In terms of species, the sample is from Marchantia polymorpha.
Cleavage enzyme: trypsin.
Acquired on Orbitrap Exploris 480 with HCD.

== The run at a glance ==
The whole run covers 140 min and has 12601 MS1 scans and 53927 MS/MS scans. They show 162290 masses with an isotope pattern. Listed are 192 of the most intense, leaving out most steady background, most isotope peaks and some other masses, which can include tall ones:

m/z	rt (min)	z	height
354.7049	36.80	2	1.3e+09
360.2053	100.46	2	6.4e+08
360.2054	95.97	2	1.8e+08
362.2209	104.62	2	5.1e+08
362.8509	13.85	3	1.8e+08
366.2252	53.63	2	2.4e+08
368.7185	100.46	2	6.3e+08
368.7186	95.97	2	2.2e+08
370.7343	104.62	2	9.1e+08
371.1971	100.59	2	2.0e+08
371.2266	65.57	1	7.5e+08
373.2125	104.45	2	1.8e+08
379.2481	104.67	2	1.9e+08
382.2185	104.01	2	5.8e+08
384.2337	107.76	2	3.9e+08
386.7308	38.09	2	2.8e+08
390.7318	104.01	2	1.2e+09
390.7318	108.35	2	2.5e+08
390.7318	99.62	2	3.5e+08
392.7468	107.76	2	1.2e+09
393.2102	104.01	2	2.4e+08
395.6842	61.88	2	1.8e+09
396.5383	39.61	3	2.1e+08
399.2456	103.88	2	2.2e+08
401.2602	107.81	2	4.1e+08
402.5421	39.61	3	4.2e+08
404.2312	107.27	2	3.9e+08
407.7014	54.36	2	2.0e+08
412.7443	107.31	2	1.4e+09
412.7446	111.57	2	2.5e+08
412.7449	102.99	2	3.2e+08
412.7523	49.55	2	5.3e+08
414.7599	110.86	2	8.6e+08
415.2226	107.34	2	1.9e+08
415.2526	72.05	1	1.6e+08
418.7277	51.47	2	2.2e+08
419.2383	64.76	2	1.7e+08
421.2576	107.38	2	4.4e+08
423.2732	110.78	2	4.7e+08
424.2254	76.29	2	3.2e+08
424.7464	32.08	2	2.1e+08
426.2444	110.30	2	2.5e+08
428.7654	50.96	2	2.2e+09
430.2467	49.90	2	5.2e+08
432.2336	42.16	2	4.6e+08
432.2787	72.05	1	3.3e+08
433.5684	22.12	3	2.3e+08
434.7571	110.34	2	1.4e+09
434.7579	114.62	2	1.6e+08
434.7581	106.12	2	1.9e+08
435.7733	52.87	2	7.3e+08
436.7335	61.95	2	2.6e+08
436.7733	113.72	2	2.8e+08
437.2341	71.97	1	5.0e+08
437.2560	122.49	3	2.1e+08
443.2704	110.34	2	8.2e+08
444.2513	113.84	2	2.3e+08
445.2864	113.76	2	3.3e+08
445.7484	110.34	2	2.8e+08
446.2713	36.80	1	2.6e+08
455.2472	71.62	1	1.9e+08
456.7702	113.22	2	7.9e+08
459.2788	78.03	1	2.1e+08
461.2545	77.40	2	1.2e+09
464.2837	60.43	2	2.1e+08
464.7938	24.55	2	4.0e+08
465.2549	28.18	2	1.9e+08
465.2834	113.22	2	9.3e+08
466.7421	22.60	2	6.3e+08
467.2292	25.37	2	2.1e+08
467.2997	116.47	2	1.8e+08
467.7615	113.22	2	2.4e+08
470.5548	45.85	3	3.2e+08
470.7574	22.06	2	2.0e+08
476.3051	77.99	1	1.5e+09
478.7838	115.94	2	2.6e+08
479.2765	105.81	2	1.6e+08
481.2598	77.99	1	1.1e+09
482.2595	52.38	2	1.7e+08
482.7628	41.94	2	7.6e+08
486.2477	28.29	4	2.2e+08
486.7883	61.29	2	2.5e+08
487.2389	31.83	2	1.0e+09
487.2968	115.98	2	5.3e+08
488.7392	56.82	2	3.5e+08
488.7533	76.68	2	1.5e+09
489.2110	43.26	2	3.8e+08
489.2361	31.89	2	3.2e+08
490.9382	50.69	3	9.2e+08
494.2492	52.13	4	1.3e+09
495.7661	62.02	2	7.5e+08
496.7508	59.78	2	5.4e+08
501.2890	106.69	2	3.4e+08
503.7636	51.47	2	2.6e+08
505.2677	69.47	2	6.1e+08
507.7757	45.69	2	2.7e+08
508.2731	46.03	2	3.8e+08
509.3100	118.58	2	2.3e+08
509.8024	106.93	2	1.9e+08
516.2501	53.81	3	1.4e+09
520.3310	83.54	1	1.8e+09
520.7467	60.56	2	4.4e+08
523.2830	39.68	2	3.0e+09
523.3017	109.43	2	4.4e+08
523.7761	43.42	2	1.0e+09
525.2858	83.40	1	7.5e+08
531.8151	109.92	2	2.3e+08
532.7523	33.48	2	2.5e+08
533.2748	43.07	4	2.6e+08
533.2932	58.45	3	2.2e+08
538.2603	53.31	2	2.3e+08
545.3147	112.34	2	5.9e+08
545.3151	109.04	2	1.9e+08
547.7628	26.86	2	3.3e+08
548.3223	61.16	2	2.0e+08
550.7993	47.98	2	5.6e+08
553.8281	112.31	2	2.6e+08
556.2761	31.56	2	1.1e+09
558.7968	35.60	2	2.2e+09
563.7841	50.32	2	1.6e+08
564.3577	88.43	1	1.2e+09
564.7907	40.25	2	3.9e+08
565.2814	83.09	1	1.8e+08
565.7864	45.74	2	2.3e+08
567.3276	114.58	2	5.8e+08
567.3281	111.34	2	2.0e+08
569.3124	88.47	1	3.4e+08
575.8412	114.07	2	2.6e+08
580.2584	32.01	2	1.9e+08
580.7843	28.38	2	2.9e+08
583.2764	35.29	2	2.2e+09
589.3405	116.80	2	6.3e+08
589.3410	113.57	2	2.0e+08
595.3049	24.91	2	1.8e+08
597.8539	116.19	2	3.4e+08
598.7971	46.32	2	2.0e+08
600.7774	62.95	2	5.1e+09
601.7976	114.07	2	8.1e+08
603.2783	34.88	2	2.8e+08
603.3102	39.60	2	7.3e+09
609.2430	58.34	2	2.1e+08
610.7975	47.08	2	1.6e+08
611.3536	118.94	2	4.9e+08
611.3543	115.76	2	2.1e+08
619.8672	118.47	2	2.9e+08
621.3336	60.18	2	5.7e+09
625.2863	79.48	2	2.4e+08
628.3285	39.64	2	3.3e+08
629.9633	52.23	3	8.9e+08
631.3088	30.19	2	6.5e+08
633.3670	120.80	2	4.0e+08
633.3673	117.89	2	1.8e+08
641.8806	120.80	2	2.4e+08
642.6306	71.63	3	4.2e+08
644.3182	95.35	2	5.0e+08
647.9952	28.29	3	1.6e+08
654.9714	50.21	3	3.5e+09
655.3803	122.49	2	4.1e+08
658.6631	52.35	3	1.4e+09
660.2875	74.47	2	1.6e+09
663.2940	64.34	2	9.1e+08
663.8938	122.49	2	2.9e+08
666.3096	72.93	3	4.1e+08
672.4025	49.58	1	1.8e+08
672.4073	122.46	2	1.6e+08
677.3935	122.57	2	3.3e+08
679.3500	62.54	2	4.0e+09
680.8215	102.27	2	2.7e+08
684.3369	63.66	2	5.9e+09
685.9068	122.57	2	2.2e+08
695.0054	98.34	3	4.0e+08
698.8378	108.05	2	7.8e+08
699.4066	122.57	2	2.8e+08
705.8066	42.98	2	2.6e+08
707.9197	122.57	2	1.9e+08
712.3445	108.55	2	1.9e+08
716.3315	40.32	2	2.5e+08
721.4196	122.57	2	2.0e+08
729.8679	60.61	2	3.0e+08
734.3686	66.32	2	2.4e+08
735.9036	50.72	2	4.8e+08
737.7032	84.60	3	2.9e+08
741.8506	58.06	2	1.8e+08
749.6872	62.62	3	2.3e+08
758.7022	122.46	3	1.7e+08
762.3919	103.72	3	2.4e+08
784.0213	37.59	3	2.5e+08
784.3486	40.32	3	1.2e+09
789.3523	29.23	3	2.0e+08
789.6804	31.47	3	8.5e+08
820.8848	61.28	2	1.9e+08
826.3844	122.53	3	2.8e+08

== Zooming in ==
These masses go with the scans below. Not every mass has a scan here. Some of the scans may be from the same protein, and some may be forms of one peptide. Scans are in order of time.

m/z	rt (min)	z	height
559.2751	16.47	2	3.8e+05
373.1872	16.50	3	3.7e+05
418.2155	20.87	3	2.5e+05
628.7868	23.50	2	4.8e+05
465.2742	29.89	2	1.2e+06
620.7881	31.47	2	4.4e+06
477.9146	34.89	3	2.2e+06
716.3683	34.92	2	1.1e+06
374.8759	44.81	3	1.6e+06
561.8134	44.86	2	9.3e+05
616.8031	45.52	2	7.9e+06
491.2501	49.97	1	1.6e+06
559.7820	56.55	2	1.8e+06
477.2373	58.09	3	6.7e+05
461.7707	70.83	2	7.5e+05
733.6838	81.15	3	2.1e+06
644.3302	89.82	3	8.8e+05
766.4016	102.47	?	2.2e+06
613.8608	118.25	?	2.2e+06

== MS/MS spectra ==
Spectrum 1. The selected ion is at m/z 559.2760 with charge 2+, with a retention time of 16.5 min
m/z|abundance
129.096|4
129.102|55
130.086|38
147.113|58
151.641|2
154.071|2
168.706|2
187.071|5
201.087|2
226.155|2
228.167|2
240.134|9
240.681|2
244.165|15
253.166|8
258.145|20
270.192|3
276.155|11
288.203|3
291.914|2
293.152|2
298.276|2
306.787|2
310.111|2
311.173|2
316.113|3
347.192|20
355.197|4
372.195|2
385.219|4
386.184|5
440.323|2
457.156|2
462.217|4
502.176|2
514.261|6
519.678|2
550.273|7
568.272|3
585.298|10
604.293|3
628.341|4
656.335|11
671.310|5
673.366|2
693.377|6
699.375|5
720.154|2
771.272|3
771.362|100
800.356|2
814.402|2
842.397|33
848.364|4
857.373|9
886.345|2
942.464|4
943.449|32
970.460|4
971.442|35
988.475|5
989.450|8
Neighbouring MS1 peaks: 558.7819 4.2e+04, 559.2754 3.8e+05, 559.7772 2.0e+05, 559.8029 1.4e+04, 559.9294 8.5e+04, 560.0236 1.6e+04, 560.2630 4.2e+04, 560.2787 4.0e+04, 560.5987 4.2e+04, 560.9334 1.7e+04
Peak annotations:
147.11  y1 +K
276.16  y2 +E
347.19  y3 +A
462.22  y4 +D
604.29  y6 +AA
848.36  y8 +DE
270.19  b2 +LR
385.22  b3 +D
514.26  b4 +E
585.30  b5 +A
293.15  b5 2+
656.34  b6 +A
771.36  b7 +D
386.18  b7 2+
842.40  b8 +A
971.44  b9 +E
129.10  y1-H2O
130.09  y1-NH3
258.15  y2-H2O
253.17  b2-NH3
568.27  b5-NH3
628.34  a6
814.40  a8
943.45  a9
550.27  precursor-H2O 2+
187.07  internal AD
201.09  internal EA
316.11  internal DEA
Assignment: LRDEAADAEK
Certainty: 0.99

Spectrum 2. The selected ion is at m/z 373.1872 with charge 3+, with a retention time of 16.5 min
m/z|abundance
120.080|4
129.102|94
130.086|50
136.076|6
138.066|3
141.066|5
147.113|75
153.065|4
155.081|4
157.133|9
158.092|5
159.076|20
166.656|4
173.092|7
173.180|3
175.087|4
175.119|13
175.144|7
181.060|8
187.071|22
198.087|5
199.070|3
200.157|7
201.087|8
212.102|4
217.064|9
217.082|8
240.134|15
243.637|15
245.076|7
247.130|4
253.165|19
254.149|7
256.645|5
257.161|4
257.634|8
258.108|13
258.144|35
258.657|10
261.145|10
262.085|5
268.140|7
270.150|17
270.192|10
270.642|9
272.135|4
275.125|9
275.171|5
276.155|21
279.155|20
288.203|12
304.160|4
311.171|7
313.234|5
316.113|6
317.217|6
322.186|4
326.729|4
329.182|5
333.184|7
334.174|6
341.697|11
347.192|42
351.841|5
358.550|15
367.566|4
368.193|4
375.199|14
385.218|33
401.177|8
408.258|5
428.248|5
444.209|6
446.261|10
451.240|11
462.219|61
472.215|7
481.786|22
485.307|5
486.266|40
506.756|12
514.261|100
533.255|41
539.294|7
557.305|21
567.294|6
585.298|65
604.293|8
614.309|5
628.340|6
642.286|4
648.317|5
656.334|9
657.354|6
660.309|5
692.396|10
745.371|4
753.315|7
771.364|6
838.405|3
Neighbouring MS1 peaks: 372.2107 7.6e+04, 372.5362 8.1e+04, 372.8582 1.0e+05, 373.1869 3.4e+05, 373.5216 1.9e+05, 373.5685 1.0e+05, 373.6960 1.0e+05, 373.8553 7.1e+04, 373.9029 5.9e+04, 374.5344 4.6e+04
Same neutral mass as scan 1, in a different charge state and at about the same time. Recurring here: that scan's b5, b6, b7, y1, y2, y3, y4 and y6.
Peak annotations:
147.11  y1 +K
276.16  y2 +E
347.19  y3 +A
462.22  y4 +D
533.26  y5 +A
604.29  y6 +A
270.19  b2 +LR
385.22  b3 +D
514.26  b4 +E
257.63  b4 2+
585.30  b5 +A
656.33  b6 +A
771.36  b7 +D
129.10  y1-H2O
130.09  y1-NH3
258.14  y2-H2O
329.18  y3-H2O
444.21  y4-H2O
253.17  b2-NH3
368.19  b3-NH3
486.27  a4
557.31  a5
628.34  a6
159.08  internal AD-CO
173.09  internal EA-CO
187.07  internal AD
201.09  internal EA
217.08  internal DE-CO
245.08  internal DE
258.11  internal AAD
272.14  internal RD
316.11  internal DEA
401.18  internal RDE
472.22  internal RDEA
Assignment: LRDEAADAEK
Certainty: 0.99

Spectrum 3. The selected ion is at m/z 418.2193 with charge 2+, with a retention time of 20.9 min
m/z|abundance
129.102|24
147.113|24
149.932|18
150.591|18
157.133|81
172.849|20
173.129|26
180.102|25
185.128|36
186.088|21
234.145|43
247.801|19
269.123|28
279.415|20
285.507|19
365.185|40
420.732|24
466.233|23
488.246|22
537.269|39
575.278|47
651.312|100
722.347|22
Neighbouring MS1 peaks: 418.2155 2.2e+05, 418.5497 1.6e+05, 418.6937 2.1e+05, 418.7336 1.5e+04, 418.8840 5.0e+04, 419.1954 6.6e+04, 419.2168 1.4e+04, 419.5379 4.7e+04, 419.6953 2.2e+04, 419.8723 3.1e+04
Peak annotations:
147.11  y1 +K
234.15  y2 +S
365.19  y3 +M
466.23  y4 +T
537.27  y5 +A
651.31  y6 +N
722.35  y7 +A
185.13  b2 +LA
129.10  y1-H2O
157.13  a2
186.09  internal AN
Assignment: LANATMSK
Certainty: 0.99

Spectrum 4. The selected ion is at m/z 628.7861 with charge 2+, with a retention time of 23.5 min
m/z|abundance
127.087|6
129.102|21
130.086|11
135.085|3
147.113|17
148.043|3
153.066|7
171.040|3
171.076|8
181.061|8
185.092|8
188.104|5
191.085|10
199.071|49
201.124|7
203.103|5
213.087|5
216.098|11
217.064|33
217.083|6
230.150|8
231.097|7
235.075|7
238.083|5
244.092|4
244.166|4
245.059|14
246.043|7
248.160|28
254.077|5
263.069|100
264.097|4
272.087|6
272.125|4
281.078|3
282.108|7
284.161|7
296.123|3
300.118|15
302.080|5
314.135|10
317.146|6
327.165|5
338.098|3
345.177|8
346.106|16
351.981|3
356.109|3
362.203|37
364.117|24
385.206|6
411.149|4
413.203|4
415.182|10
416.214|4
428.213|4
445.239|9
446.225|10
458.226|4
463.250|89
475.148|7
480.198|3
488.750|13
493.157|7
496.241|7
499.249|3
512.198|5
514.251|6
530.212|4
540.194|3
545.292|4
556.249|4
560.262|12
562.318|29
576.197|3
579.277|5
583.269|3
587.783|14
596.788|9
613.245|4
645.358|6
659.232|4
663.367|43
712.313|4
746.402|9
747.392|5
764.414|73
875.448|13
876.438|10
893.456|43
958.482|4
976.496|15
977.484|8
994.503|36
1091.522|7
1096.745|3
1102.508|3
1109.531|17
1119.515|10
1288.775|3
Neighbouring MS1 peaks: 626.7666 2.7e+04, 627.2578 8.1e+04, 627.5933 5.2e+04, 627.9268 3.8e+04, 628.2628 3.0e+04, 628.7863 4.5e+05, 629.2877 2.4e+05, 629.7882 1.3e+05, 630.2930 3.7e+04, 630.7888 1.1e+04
Peak annotations:
147.11  y1 +K
248.16  y2 +T
362.20  y3 +N
463.25  y4 +T
562.32  y5 +V
663.37  y6 +T
764.41  y7 +T
893.46  y8 +E
994.50  y9 +T
1109.53  y10 +D
263.07  b2 +M(+15.99)D
364.12  b3 +T
493.16  b4 +E
129.10  y1-H2O
130.09  y1-NH3
230.15  y2-H2O
345.18  y3-NH3
445.24  y4-H2O
446.23  y4-NH3
545.29  y5-NH3
645.36  y6-H2O
746.40  y7-H2O
747.39  y7-NH3
875.45  y8-H2O
876.44  y8-NH3
976.50  y9-H2O
977.48  y9-NH3
488.75  y9-H2O 2+
1091.52  y10-H2O
199.07  b2-CH4SO
245.06  b2-H2O
300.12  b3-CH4SO
346.11  b3-H2O
475.15  b4-H2O
530.21  b5-CH4SO
576.20  b5-H2O
235.08  a2
596.79  precursor-CH4SO 2+
185.09  internal TT-H2O
188.10  internal TN-CO
201.12  internal TV
203.10  internal TT
213.09  internal TE-H2O
216.10  internal TN
217.08  internal DT
231.10  internal TE
317.15  internal TNT
416.21  internal TVTN
Assignment: M(+15.99)DTETTVTNTK
Certainty: 0.99

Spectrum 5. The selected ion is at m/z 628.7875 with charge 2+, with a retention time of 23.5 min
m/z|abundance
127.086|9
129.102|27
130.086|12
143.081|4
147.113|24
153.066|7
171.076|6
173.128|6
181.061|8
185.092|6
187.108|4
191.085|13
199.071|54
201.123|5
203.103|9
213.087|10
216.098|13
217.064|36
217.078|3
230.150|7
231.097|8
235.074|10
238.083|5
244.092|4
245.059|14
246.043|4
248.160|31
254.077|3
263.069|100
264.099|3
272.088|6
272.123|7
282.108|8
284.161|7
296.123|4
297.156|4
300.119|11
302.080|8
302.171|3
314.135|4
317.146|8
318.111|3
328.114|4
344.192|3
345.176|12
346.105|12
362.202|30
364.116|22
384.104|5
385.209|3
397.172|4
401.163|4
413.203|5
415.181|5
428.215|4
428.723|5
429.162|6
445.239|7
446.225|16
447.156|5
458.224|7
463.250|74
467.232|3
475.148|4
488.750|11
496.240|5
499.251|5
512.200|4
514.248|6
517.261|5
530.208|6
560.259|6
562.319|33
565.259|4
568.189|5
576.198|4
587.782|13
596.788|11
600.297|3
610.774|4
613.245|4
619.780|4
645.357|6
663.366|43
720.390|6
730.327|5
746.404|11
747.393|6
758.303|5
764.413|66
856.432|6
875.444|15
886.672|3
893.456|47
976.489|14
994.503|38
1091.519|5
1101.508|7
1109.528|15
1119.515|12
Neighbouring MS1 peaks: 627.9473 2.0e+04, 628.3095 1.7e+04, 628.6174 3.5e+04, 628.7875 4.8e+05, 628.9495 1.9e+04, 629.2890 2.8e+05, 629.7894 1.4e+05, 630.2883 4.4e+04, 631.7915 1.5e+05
The same precursor as scan 4 and at about the same time. Shared peaks include that scan's y3, y4, y5, y6, y7, y8, y9 and y10.
Peak annotations:
147.11  y1 +K
248.16  y2 +T
362.20  y3 +N
463.25  y4 +T
562.32  y5 +V
663.37  y6 +T
764.41  y7 +T
893.46  y8 +E
994.50  y9 +T
1109.53  y10 +D
263.07  b2 +M(+15.99)D
364.12  b3 +T
129.10  y1-H2O
130.09  y1-NH3
230.15  y2-H2O
344.19  y3-H2O
345.18  y3-NH3
445.24  y4-H2O
446.23  y4-NH3
645.36  y6-H2O
746.40  y7-H2O
747.39  y7-NH3
875.44  y8-H2O
976.49  y9-H2O
488.75  y9-H2O 2+
1091.52  y10-H2O
199.07  b2-CH4SO
245.06  b2-H2O
300.12  b3-CH4SO
346.11  b3-H2O
429.16  b4-CH4SO
475.15  b4-H2O
530.21  b5-CH4SO
576.20  b5-H2O
730.33  b7-CH4SO
235.07  a2
596.79  precursor-CH4SO 2+
619.78  precursor-H2O 2+
173.13  internal TV-CO
185.09  internal TT-H2O
201.12  internal TV
203.10  internal TT
213.09  internal TE-H2O
216.10  internal TN
231.10  internal TE
284.16  internal TTV-H2O
302.17  internal TTV
317.15  internal TNT
Assignment: M(+15.99)DTETTVTNTK
Certainty: 0.99

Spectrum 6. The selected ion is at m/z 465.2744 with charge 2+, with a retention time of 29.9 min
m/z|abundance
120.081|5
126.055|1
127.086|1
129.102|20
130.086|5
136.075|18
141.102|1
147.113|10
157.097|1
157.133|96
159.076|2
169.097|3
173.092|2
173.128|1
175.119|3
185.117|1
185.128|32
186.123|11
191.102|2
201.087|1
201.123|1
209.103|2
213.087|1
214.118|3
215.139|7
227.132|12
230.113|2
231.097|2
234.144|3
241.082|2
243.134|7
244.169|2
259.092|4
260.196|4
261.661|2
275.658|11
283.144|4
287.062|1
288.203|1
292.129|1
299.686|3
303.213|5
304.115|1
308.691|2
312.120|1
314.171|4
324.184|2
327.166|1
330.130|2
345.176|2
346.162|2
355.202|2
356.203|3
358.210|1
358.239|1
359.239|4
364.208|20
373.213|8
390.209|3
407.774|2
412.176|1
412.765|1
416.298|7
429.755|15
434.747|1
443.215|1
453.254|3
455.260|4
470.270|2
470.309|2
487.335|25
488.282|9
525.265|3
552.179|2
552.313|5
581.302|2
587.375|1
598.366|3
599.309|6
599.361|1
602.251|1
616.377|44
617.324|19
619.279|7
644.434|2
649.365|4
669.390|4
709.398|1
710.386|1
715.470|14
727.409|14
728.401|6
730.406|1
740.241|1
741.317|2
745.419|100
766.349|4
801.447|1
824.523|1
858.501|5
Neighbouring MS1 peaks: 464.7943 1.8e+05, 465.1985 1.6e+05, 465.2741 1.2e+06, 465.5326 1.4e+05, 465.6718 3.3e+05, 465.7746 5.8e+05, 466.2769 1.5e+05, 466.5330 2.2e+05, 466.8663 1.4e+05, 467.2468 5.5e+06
Peak annotations:
147.11  y1 +K
303.21  y2 +R
416.30  y3 +L
487.34  y4 +A
244.17  y4 2+
616.38  y5 +E
308.69  y5 2+
745.42  y6 +E
373.21  y6 2+
858.50  y7 +L
429.76  y7 2+
185.13  b2 +AL
314.17  b3 +E
443.22  b4 +E
129.10  y1-H2O
130.09  y1-NH3
470.31  y4-NH3
598.37  y5-H2O
299.69  y5-H2O 2+
727.41  y6-H2O
364.21  y6-H2O 2+
157.13  a2
173.09  internal EA-CO
201.09  internal EA
215.14  internal LE-CO
231.10  internal EE-CO
241.08  internal EE-H2O
243.13  internal LE
259.09  internal EE
312.12  internal EEA-H2O
330.13  internal EEA
470.27  internal EALR
Assignment: ALEEALRK
Certainty: 0.99

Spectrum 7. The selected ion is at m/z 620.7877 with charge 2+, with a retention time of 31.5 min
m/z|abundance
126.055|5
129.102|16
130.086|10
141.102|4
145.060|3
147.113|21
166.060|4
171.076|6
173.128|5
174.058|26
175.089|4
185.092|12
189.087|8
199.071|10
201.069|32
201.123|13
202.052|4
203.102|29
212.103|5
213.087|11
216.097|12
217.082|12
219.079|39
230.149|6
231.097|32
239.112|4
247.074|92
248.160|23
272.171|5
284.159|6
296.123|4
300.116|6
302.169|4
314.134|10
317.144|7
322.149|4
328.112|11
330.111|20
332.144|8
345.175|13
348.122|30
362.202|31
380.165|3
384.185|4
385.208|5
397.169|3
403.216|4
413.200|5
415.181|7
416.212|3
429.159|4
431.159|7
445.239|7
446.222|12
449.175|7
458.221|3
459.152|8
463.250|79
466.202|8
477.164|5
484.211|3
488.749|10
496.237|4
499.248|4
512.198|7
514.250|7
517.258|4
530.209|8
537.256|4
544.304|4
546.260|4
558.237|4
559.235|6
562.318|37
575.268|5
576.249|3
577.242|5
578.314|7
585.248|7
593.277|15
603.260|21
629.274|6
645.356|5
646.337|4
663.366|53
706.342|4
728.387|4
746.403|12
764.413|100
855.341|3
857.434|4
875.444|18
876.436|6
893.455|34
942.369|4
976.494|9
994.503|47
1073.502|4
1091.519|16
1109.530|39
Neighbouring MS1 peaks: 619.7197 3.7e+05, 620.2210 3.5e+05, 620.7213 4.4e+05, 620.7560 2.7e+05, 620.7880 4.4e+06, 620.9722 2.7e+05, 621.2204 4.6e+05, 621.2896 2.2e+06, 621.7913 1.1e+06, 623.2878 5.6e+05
Relative to scan 4, the neutral mass is about 16.00 Da lighter. The peaks in common include scan 4's y3, y4, y5, y6, y7, y8, y9 and y10. Shifted by that mass: scan 4's b2 to 247.07, b3 to 348.12, b4 to 477.16.
Peak annotations:
147.11  y1 +K
248.16  y2 +T
362.20  y3 +N
463.25  y4 +T
562.32  y5 +V
663.37  y6 +T
764.41  y7 +T
893.46  y8 +E
994.50  y9 +T
1109.53  y10 +D
247.07  b2 +MD
348.12  b3 +T
477.16  b4 +E
129.10  y1-H2O
130.09  y1-NH3
230.15  y2-H2O
345.18  y3-NH3
445.24  y4-H2O
446.22  y4-NH3
544.30  y5-H2O
645.36  y6-H2O
646.34  y6-NH3
746.40  y7-H2O
875.44  y8-H2O
876.44  y8-NH3
976.49  y9-H2O
488.75  y9-H2O 2+
1091.52  y10-H2O
546.26  y10-H2O 2+
330.11  b3-H2O
459.15  b4-H2O
219.08  a2
173.13  internal TV-CO
185.09  internal TT-H2O
189.09  internal DT-CO
199.07  internal DT-H2O
201.12  internal TV
203.10  internal TT
213.09  internal TE-H2O
216.10  internal TN
217.08  internal DT
231.10  internal TE
284.16  internal TTV-H2O
302.17  internal TTV
314.13  internal TET-H2O
317.14  internal TNT
332.14  internal TET
403.22  internal TTVT
416.21  internal TVTN
Assignment: MDTETTVTNTK
Certainty: 0.99

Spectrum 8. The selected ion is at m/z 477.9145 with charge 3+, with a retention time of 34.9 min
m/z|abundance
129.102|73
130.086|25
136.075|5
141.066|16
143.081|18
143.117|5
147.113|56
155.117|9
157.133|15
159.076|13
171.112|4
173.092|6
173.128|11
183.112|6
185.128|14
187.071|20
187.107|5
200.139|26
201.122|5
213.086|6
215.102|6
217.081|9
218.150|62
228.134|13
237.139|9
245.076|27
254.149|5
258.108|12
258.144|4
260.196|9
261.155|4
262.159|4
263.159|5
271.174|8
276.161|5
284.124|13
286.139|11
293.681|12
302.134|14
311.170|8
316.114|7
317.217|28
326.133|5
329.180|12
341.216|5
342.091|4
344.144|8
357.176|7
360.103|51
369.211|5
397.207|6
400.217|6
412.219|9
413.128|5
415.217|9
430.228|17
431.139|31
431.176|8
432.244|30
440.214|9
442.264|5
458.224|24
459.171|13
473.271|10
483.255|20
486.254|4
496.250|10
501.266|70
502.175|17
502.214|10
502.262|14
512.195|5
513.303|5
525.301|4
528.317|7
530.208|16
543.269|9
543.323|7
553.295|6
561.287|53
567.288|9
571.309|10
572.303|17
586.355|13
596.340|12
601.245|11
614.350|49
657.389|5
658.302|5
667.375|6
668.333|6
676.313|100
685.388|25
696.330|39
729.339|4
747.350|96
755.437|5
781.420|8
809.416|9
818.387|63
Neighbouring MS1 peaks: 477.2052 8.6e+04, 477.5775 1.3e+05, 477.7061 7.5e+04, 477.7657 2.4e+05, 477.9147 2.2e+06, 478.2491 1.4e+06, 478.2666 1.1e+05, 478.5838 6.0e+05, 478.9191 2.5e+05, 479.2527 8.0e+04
Peak annotations:
147.11  y1 +K
218.15  y2 +A
317.22  y3 +V
432.24  y4 +D
561.29  y5 +E
676.31  y6 +D
747.35  y7 +A
818.39  y8 +A
200.14  b2 +AK
329.18  b3 +E
430.23  b4 +T
501.27  b5 +A
614.35  b6 +L
685.39  b7 +A
129.10  y1-H2O
130.09  y1-NH3
201.12  y2-NH3
415.22  y4-NH3
658.30  y6-H2O
729.34  y7-H2O
183.11  b2-NH3
311.17  b3-H2O
412.22  b4-H2O
483.26  b5-H2O
596.34  b6-H2O
667.38  b7-H2O
473.27  a5
586.36  a6
657.39  a7
143.08  internal AA
143.12  internal VA-CO
157.13  internal AL-CO
159.08  internal AD-CO
171.11  internal VA
173.09  internal TA
185.13  internal AL
187.07  internal AD
187.11  internal DV-CO
215.10  internal DV
217.08  internal DE-CO
245.08  internal DE
258.11  internal AAD
258.14  internal KE
284.12  internal ETA-H2O
286.14  internal DVA
302.13  internal ETA
316.11  internal ADE
326.13  internal EDV-H2O
342.09  internal DED-H2O
344.14  internal EDV
360.10  internal DED
431.14  internal ADED
459.17  internal DEDV
Assignment: AKETALAADEDVAK
Certainty: 0.99

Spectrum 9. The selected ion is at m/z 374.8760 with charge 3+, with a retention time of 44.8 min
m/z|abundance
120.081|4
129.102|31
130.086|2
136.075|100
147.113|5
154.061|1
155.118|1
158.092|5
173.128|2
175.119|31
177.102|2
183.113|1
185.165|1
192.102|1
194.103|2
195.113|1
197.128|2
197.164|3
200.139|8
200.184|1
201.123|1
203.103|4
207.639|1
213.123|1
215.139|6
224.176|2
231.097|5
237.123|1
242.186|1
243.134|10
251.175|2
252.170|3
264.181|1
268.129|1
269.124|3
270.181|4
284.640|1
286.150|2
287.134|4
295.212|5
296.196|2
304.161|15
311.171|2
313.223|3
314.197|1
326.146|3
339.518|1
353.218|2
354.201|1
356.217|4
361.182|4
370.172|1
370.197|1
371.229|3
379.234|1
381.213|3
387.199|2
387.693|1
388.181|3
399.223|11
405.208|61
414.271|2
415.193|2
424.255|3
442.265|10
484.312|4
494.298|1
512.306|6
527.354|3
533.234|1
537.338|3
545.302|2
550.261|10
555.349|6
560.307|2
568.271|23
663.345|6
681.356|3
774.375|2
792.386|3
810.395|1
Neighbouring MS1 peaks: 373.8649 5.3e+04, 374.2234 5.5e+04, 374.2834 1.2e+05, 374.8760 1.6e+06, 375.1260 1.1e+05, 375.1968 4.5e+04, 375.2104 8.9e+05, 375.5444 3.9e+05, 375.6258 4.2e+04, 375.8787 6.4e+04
Peak annotations:
175.12  y1 +R
304.16  y2 +E
405.21  y3 +T
568.27  y4 +Y
284.64  y4 2+
681.36  y5 +L
810.40  y6 +E
200.14  b2 +AK
313.22  b3 +L
442.27  b4 +E
555.35  b5 +L
158.09  y1-NH3
286.15  y2-H2O
287.13  y2-NH3
387.20  y3-H2O
388.18  y3-NH3
194.10  y3-H2O 2+
550.26  y4-H2O
663.35  y5-H2O
792.39  y6-H2O
183.11  b2-NH3
295.21  b3-H2O
296.20  b3-NH3
424.26  b4-H2O
213.12  b4-NH3 2+
537.34  b5-H2O
414.27  a4
527.35  a5
203.10  internal TE-CO
215.14  internal LE-CO
231.10  internal TE
242.19  internal KL
243.13  internal LE
353.22  internal KLE-H2O
356.22  internal LEL
371.23  internal KLE
484.31  internal KLEL
136.08  immonium Y
Assignment: AKLELYTER
Certainty: 0.99

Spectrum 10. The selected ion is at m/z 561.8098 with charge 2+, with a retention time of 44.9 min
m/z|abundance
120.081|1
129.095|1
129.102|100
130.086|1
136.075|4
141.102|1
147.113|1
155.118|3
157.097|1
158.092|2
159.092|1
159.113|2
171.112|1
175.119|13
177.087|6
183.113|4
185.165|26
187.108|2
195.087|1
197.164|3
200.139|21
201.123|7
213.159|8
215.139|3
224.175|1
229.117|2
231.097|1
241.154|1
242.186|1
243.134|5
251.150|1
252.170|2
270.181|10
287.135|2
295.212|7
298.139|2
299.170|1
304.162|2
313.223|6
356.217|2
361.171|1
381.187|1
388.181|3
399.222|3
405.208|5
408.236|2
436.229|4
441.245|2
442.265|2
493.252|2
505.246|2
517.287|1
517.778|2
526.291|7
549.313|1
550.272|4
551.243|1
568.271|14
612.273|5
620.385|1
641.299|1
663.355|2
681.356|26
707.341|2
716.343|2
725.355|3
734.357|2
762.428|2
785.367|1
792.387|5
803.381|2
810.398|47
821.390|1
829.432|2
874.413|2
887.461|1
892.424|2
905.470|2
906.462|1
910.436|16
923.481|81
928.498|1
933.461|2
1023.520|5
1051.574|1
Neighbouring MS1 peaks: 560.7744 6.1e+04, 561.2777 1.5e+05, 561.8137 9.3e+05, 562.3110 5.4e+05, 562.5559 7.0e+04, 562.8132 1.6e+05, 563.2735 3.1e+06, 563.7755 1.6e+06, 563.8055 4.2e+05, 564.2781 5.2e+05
Same neutral mass as scan 9, in a different charge state and at about the same time. The peaks in common include scan 9's b3, b4, y1, y2, y3, y4, y5 and y6.
Peak annotations:
175.12  y1 +R
304.16  y2 +E
405.21  y3 +T
568.27  y4 +Y
681.36  y5 +L
810.40  y6 +E
923.48  y7 +L
1051.57  y8 +K
526.29  y8 2+
200.14  b2 +AK
313.22  b3 +L
442.27  b4 +E
158.09  y1-NH3
287.14  y2-NH3
388.18  y3-NH3
551.24  y4-NH3
792.39  y6-H2O
905.47  y7-H2O
906.46  y7-NH3
517.29  y8-H2O 2+
517.78  y8-NH3 2+
183.11  b2-NH3
295.21  b3-H2O
215.14  internal LE-CO
231.10  internal TE
242.19  internal KL
243.13  internal LE
356.22  internal LEL
136.08  immonium Y
Assignment: AKLELYTER
Certainty: 0.99

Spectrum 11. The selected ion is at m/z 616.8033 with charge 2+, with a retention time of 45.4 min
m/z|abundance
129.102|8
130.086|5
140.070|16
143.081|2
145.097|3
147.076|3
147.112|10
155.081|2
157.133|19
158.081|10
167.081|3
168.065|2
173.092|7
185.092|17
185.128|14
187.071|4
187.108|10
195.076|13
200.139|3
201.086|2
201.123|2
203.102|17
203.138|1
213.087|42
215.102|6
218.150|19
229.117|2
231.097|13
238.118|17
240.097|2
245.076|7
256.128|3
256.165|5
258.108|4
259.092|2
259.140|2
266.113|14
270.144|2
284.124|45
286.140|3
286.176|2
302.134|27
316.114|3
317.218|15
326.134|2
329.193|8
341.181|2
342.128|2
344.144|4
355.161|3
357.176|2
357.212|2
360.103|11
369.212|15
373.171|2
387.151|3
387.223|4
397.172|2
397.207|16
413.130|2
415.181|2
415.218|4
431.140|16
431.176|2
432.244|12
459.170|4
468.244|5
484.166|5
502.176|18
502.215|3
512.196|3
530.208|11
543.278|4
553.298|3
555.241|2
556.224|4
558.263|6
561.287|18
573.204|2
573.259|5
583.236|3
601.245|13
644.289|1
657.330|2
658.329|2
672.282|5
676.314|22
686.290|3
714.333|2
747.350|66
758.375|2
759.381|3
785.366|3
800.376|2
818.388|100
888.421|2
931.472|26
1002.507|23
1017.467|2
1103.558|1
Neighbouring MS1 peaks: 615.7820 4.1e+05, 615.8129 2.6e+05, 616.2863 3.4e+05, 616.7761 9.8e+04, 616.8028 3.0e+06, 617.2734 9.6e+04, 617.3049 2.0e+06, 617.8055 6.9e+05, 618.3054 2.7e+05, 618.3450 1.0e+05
Compared with scan 8, this peptide measures about 199.13 Da lighter. Recurring here: that scan's y1, y2, y3, y4, y5, y6, y7 and y8. Shifted by that mass: that scan's b4 to 231.10 (b2 here), b5 to 302.13 (b3 here), b6 to 415.22 (b4 here).
Peak annotations:
147.11  y1 +K
218.15  y2 +A
317.22  y3 +V
432.24  y4 +D
561.29  y5 +E
676.31  y6 +D
747.35  y7 +A
818.39  y8 +A
931.47  y9 +L
1002.51  y10 +A
1103.56  y11 +T
231.10  b2 +ET
302.13  b3 +A
415.22  b4 +L
129.10  y1-H2O
130.09  y1-NH3
200.14  y2-H2O
201.12  y2-NH3
543.28  y5-H2O
800.38  y8-H2O
213.09  b2-H2O
284.12  b3-H2O
397.21  b4-H2O
468.24  b5-H2O
203.10  a2
387.22  a4
143.08  internal AA
145.10  internal TA-CO
155.08  internal TA-H2O
157.13  internal AL-CO
173.09  internal TA
185.13  internal AL
187.07  internal AD
187.11  internal DV-CO
215.10  internal DV
245.08  internal DE
256.17  internal ALA
258.11  internal AAD
286.14  internal DVA
286.18  internal TAL
316.11  internal ADE
326.13  internal EDV-H2O
344.14  internal EDV
357.21  internal TALA
360.10  internal DED
387.15  internal AADE
415.18  internal EDVA
431.14  internal ADED
459.17  internal DEDV
Assignment: ETALAADEDVAK
Certainty: 0.99

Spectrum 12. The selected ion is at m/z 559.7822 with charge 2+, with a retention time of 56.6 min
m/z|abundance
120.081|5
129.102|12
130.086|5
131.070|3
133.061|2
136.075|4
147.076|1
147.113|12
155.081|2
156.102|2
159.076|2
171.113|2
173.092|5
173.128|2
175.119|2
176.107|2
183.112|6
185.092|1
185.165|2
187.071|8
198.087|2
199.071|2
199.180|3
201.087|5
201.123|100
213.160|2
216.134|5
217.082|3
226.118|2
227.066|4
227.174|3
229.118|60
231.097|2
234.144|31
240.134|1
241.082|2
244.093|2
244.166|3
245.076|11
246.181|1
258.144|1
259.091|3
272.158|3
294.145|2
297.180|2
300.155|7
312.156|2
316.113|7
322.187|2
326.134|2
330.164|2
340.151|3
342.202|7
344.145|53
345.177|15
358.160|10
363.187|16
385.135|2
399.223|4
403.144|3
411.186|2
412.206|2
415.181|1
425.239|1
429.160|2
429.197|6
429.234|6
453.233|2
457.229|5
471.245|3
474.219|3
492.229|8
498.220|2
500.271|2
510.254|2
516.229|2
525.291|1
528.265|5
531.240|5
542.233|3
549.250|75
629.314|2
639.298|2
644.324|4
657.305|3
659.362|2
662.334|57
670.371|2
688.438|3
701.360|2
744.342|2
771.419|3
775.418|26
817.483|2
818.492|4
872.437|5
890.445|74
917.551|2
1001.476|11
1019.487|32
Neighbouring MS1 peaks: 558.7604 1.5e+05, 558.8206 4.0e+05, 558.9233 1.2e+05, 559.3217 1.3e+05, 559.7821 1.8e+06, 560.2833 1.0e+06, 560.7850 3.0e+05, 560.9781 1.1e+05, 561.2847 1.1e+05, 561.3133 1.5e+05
Peak annotations:
147.11  y1 +K
234.14  y2 +S
363.19  y3 +E
492.23  y4 +E
549.25  y5 +G
662.33  y6 +L
775.42  y7 +L
890.45  y8 +D
1019.49  y9 +E
229.12  b2 +VE
344.15  b3 +D
457.23  b4 +L
129.10  y1-H2O
130.09  y1-NH3
216.13  y2-H2O
345.18  y3-H2O
474.22  y4-H2O
531.24  y5-H2O
644.32  y6-H2O
872.44  y8-H2O
1001.48  y9-H2O
326.13  b3-H2O
201.12  a2
429.23  a4
159.08  internal GE-CO
171.11  internal LG
187.07  internal GE
199.07  internal ES-H2O
199.18  internal LL-CO
217.08  internal ES
227.07  internal ED-H2O
227.17  internal LL
231.10  internal EE-CO
241.08  internal EE-H2O
245.08  internal ED
259.09  internal EE
300.16  internal LGE
316.11  internal GEE
340.15  internal EDL-H2O
342.20  internal DLL
358.16  internal EDL
399.22  internal DLLG
403.14  internal GEES
429.20  internal LGEE
471.25  internal EDLL
Assignment: VEDLLGEESK
Certainty: 0.99

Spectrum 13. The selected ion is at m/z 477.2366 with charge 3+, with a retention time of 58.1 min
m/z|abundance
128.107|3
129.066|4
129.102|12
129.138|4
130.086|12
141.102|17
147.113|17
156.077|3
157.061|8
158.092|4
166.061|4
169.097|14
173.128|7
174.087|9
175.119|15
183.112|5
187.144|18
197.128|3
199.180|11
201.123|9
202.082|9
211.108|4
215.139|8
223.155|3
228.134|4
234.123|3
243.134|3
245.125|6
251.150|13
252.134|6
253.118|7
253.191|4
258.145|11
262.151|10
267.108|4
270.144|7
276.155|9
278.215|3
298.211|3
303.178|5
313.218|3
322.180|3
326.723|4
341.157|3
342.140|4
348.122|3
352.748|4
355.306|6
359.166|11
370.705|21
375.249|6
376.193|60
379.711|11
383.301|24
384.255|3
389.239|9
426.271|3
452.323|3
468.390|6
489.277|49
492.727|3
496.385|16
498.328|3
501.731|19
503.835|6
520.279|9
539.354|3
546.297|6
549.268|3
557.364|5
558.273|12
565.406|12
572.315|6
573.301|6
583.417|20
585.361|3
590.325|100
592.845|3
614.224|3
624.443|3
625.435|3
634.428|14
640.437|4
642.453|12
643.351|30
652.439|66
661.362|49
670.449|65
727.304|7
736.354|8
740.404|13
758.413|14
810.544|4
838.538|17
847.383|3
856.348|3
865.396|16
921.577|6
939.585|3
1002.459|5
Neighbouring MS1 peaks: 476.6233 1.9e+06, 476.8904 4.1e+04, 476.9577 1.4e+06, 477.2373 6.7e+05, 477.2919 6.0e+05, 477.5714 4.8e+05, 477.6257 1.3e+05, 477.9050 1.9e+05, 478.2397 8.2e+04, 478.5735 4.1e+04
Peak annotations:
147.11  y1 +K
276.16  y2 +E
389.24  y3 +L
520.28  y4 +M
736.35  y6 +SE
865.40  y7 +E
1002.46  y8 +H
501.73  y8 2+
558.27  y9 2+ +L
202.08  b2 +NS
129.10  y1-H2O
130.09  y1-NH3
258.15  y2-H2O
847.38  y7-H2O
492.73  y8-H2O 2+
549.27  y9-H2O 2+
174.09  a2
Assignment: NSILHESEMLEK
Certainty: 0.90

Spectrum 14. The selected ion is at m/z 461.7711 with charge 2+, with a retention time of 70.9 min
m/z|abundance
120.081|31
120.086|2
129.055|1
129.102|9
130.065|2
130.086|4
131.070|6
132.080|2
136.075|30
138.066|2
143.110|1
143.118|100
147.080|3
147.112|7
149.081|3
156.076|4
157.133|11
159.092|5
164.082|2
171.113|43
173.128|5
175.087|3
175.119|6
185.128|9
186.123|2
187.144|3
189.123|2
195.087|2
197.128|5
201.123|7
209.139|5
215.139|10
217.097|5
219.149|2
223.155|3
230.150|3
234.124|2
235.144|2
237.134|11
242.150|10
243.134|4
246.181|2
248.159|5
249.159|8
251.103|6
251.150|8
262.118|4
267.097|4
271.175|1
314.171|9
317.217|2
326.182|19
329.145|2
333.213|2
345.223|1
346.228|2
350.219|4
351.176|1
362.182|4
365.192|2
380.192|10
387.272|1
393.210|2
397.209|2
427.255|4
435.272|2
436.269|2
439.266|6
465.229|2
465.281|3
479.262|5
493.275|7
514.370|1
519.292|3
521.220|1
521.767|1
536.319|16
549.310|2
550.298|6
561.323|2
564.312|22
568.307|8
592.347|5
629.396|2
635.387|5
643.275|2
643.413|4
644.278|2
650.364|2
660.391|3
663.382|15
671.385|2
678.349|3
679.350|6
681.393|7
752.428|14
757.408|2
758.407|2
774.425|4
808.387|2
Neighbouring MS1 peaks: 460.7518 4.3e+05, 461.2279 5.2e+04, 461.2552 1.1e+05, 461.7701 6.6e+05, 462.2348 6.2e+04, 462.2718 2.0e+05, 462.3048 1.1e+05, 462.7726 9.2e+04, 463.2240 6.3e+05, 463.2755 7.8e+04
Peak annotations:
189.12  y2 +VA
326.18  y3 +H
439.27  y4 +L
568.31  y5 +E
681.39  y6 +L
752.43  y7 +A
171.11  b2 +AV
242.15  b3 +A
550.30  y5-H2O
663.38  y6-H2O
143.12  a2
314.17  internal ALE
350.22  internal LHV
362.18  internal ELH-H2O
380.19  internal ELH
427.26  internal ALEL
479.26  internal ELHV
493.28  internal LELH
Assignment: AVALELHVA
Certainty: 0.99

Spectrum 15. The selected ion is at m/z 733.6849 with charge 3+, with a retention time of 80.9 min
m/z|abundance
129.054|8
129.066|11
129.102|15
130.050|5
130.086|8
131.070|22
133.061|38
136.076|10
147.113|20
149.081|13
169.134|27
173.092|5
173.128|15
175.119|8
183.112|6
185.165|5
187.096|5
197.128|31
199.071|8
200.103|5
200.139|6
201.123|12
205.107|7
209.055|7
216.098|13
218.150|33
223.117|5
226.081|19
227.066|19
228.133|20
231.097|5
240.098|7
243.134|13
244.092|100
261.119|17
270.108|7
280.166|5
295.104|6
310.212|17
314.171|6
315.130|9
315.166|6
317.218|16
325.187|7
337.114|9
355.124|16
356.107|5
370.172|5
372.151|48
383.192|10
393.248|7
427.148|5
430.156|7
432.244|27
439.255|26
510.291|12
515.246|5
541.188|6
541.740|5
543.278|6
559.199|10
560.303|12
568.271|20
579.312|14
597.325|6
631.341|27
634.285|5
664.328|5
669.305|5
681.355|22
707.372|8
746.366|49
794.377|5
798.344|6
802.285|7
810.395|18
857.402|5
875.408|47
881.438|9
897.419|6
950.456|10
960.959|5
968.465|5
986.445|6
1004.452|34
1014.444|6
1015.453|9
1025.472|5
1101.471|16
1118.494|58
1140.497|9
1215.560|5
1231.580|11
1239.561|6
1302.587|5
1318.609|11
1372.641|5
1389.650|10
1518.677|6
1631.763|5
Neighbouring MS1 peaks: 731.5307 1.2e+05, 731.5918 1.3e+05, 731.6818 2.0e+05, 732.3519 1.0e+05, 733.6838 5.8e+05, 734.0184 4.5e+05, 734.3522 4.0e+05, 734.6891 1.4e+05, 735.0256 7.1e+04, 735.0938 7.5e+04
Peak annotations:
147.11  y1 +K
218.15  y2 +A
317.22  y3 +V
432.24  y4 +D
560.30  y5 +Q
631.34  y6 +A
746.37  y7 +D
875.41  y8 +E
1004.45  y9 +E
1118.49  y10 +N
1231.58  y11 +L
1318.61  y12 +S
1389.65  y13 +A
1518.68  y14 +E
1631.76  y15 +L
244.09  b2 +DQ
372.15  b3 +Q
568.27  b5 +PV
681.36  b6 +L
810.40  b7 +E
881.44  b8 +A
968.47  b9 +S
129.10  y1-H2O
130.09  y1-NH3
200.14  y2-H2O
201.12  y2-NH3
543.28  y5-NH3
857.40  y8-H2O
986.45  y9-H2O
1101.47  y10-NH3
226.08  b2-H2O
227.07  b2-NH3
355.12  b3-NH3
664.33  b6-NH3
950.46  b9-H2O
216.10  a2
169.13  internal PV-CO
197.13  internal PV
200.10  internal AQ
243.13  internal LE
310.21  internal PVL
314.17  internal LEA
315.13  internal DAQ
315.17  internal SLN
325.19  internal QPV
430.16  internal DAQD
439.26  internal PVLE
510.29  internal PVLEA
597.33  internal PVLEAS
Assignment: DQQPVLEASLNEEDAQDVAK
Certainty: 0.99
Probably co-isolated: INVDQVEMYAER (2+, m/z 733.85): y1 175.12, b2 228.13, y5 669.31, y6 798.34, y8 1025.47, y9 1140.50, y10 1239.56

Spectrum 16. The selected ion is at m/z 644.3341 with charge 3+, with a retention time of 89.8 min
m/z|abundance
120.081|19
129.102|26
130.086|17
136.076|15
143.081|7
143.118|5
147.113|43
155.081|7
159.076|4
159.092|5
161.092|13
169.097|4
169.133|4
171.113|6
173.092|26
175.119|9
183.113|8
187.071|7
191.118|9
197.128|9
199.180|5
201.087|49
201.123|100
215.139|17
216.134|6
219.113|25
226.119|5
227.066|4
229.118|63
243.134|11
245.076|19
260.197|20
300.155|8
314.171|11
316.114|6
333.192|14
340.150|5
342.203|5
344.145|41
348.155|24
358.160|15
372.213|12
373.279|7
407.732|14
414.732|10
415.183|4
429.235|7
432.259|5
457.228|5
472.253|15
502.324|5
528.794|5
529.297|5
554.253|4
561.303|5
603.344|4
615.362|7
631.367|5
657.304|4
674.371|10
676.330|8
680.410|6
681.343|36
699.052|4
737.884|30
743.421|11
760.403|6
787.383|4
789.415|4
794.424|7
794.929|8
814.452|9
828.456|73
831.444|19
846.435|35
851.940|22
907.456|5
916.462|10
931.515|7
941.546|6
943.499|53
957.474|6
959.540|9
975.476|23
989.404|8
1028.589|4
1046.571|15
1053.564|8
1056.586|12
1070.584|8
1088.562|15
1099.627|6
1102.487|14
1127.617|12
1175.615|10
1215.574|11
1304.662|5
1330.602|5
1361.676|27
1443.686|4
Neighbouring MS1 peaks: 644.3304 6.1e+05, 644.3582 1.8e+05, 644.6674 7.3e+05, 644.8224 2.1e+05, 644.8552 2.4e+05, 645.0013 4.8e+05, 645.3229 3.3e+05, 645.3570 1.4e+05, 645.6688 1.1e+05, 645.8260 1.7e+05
Compared with scan 12, the neutral mass is about 812.43 Da heavier. Recurring here: scan 12's b2, b3, b4 and y1. Shifted by that mass: that scan's y2 to 1046.57 (y9 here), y3 to 1175.62 (y10 here), y4 to 1304.66 (y11 here), y5 to 1361.68 (y12 here).
Peak annotations:
147.11  y1 +K
260.20  y2 +I
373.28  y3 +L
502.32  y4 +E
631.37  y5 +E
760.40  y6 +E
831.44  y7 +A
959.54  y8 +K
1046.57  y9 +S
1175.62  y10 +E
1304.66  y11 +E
1361.68  y12 +G
681.34  y12 2+
737.88  y13 2+ +L
794.42  y14 2+ +L
851.94  y15 2+ +D
916.46  y16 2+ +E
229.12  b2 +VE
344.15  b3 +D
457.23  b4 +L
129.10  y1-H2O
130.09  y1-NH3
907.46  y16-H2O 2+
201.12  a2
429.24  a4
300.16  internal LGE
316.11  internal GEE
340.15  internal EDL-H2O
342.20  internal DLL
358.16  internal EDL
794.93  y14 2+ isotope
Assignment: VEDLLGEESKAEEELIK
Certainty: 0.99
Probably co-isolated: AELEGIDEVWK (2+, m/z 644.82): b2 201.09, b3 314.17, y2 333.19, y3 432.26, y4 561.30, y5 676.33, y6 789.42, y7 846.44, y8 975.48, y9 1088.56

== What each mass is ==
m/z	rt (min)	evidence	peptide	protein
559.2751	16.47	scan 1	LRDEAADAEK	RCK N-terminal domain-containing protein (A0A2R6WVD4)
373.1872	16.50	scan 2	LRDEAADAEK	RCK N-terminal domain-containing protein (A0A2R6WVD4)
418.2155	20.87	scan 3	LANATMSK	RCK N-terminal domain-containing protein (A0A2R6WVD4)
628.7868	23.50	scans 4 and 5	M(+15.99)DTETTVTNTK	RCK N-terminal domain-containing protein (A0A2R6WVD4)
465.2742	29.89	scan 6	ALEEALRK	RCK N-terminal domain-containing protein (A0A2R6WVD4)
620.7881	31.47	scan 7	MDTETTVTNTK	RCK N-terminal domain-containing protein (A0A2R6WVD4)
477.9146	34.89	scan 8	AKETALAADEDVAK	RCK N-terminal domain-containing protein (A0A2R6WVD4)
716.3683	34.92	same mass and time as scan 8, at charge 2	AKETALAADEDVAK	RCK N-terminal domain-containing protein (A0A2R6WVD4)
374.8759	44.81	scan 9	AKLELYTER	RCK N-terminal domain-containing protein (A0A2R6WVD4)
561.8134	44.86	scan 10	AKLELYTER	RCK N-terminal domain-containing protein (A0A2R6WVD4)
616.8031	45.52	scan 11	ETALAADEDVAK	RCK N-terminal domain-containing protein (A0A2R6WVD4)
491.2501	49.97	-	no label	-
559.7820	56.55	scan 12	VEDLLGEESK	RCK N-terminal domain-containing protein (A0A2R6WVD4)
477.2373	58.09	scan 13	NSILHESEMLEK	RCK N-terminal domain-containing protein (A0A2R6WVD4)
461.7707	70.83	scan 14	AVALELHVA	RCK N-terminal domain-containing protein (A0A2R6WVD4)
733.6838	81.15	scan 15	DQQPVLEASLNEEDAQDVAK	RCK N-terminal domain-containing protein (A0A2R6WVD4)
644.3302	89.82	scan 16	VEDLLGEESKAEEELIK	RCK N-terminal domain-containing protein (A0A2R6WVD4)
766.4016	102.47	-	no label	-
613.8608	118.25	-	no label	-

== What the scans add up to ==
- Scans 1, 2, 3, 4, 5, 6, 7, 8, 9, 10, 11, 12, 13, 14, 15 and 16: 12 peptides of RCK N-terminal domain-containing protein (MARPO_0055s0072, A0A2R6WVD4). These scans cover residues 262-296, 314-321, 327-355, 376-386, 402-413, 456-469 and 477-485 of its 1321 residues.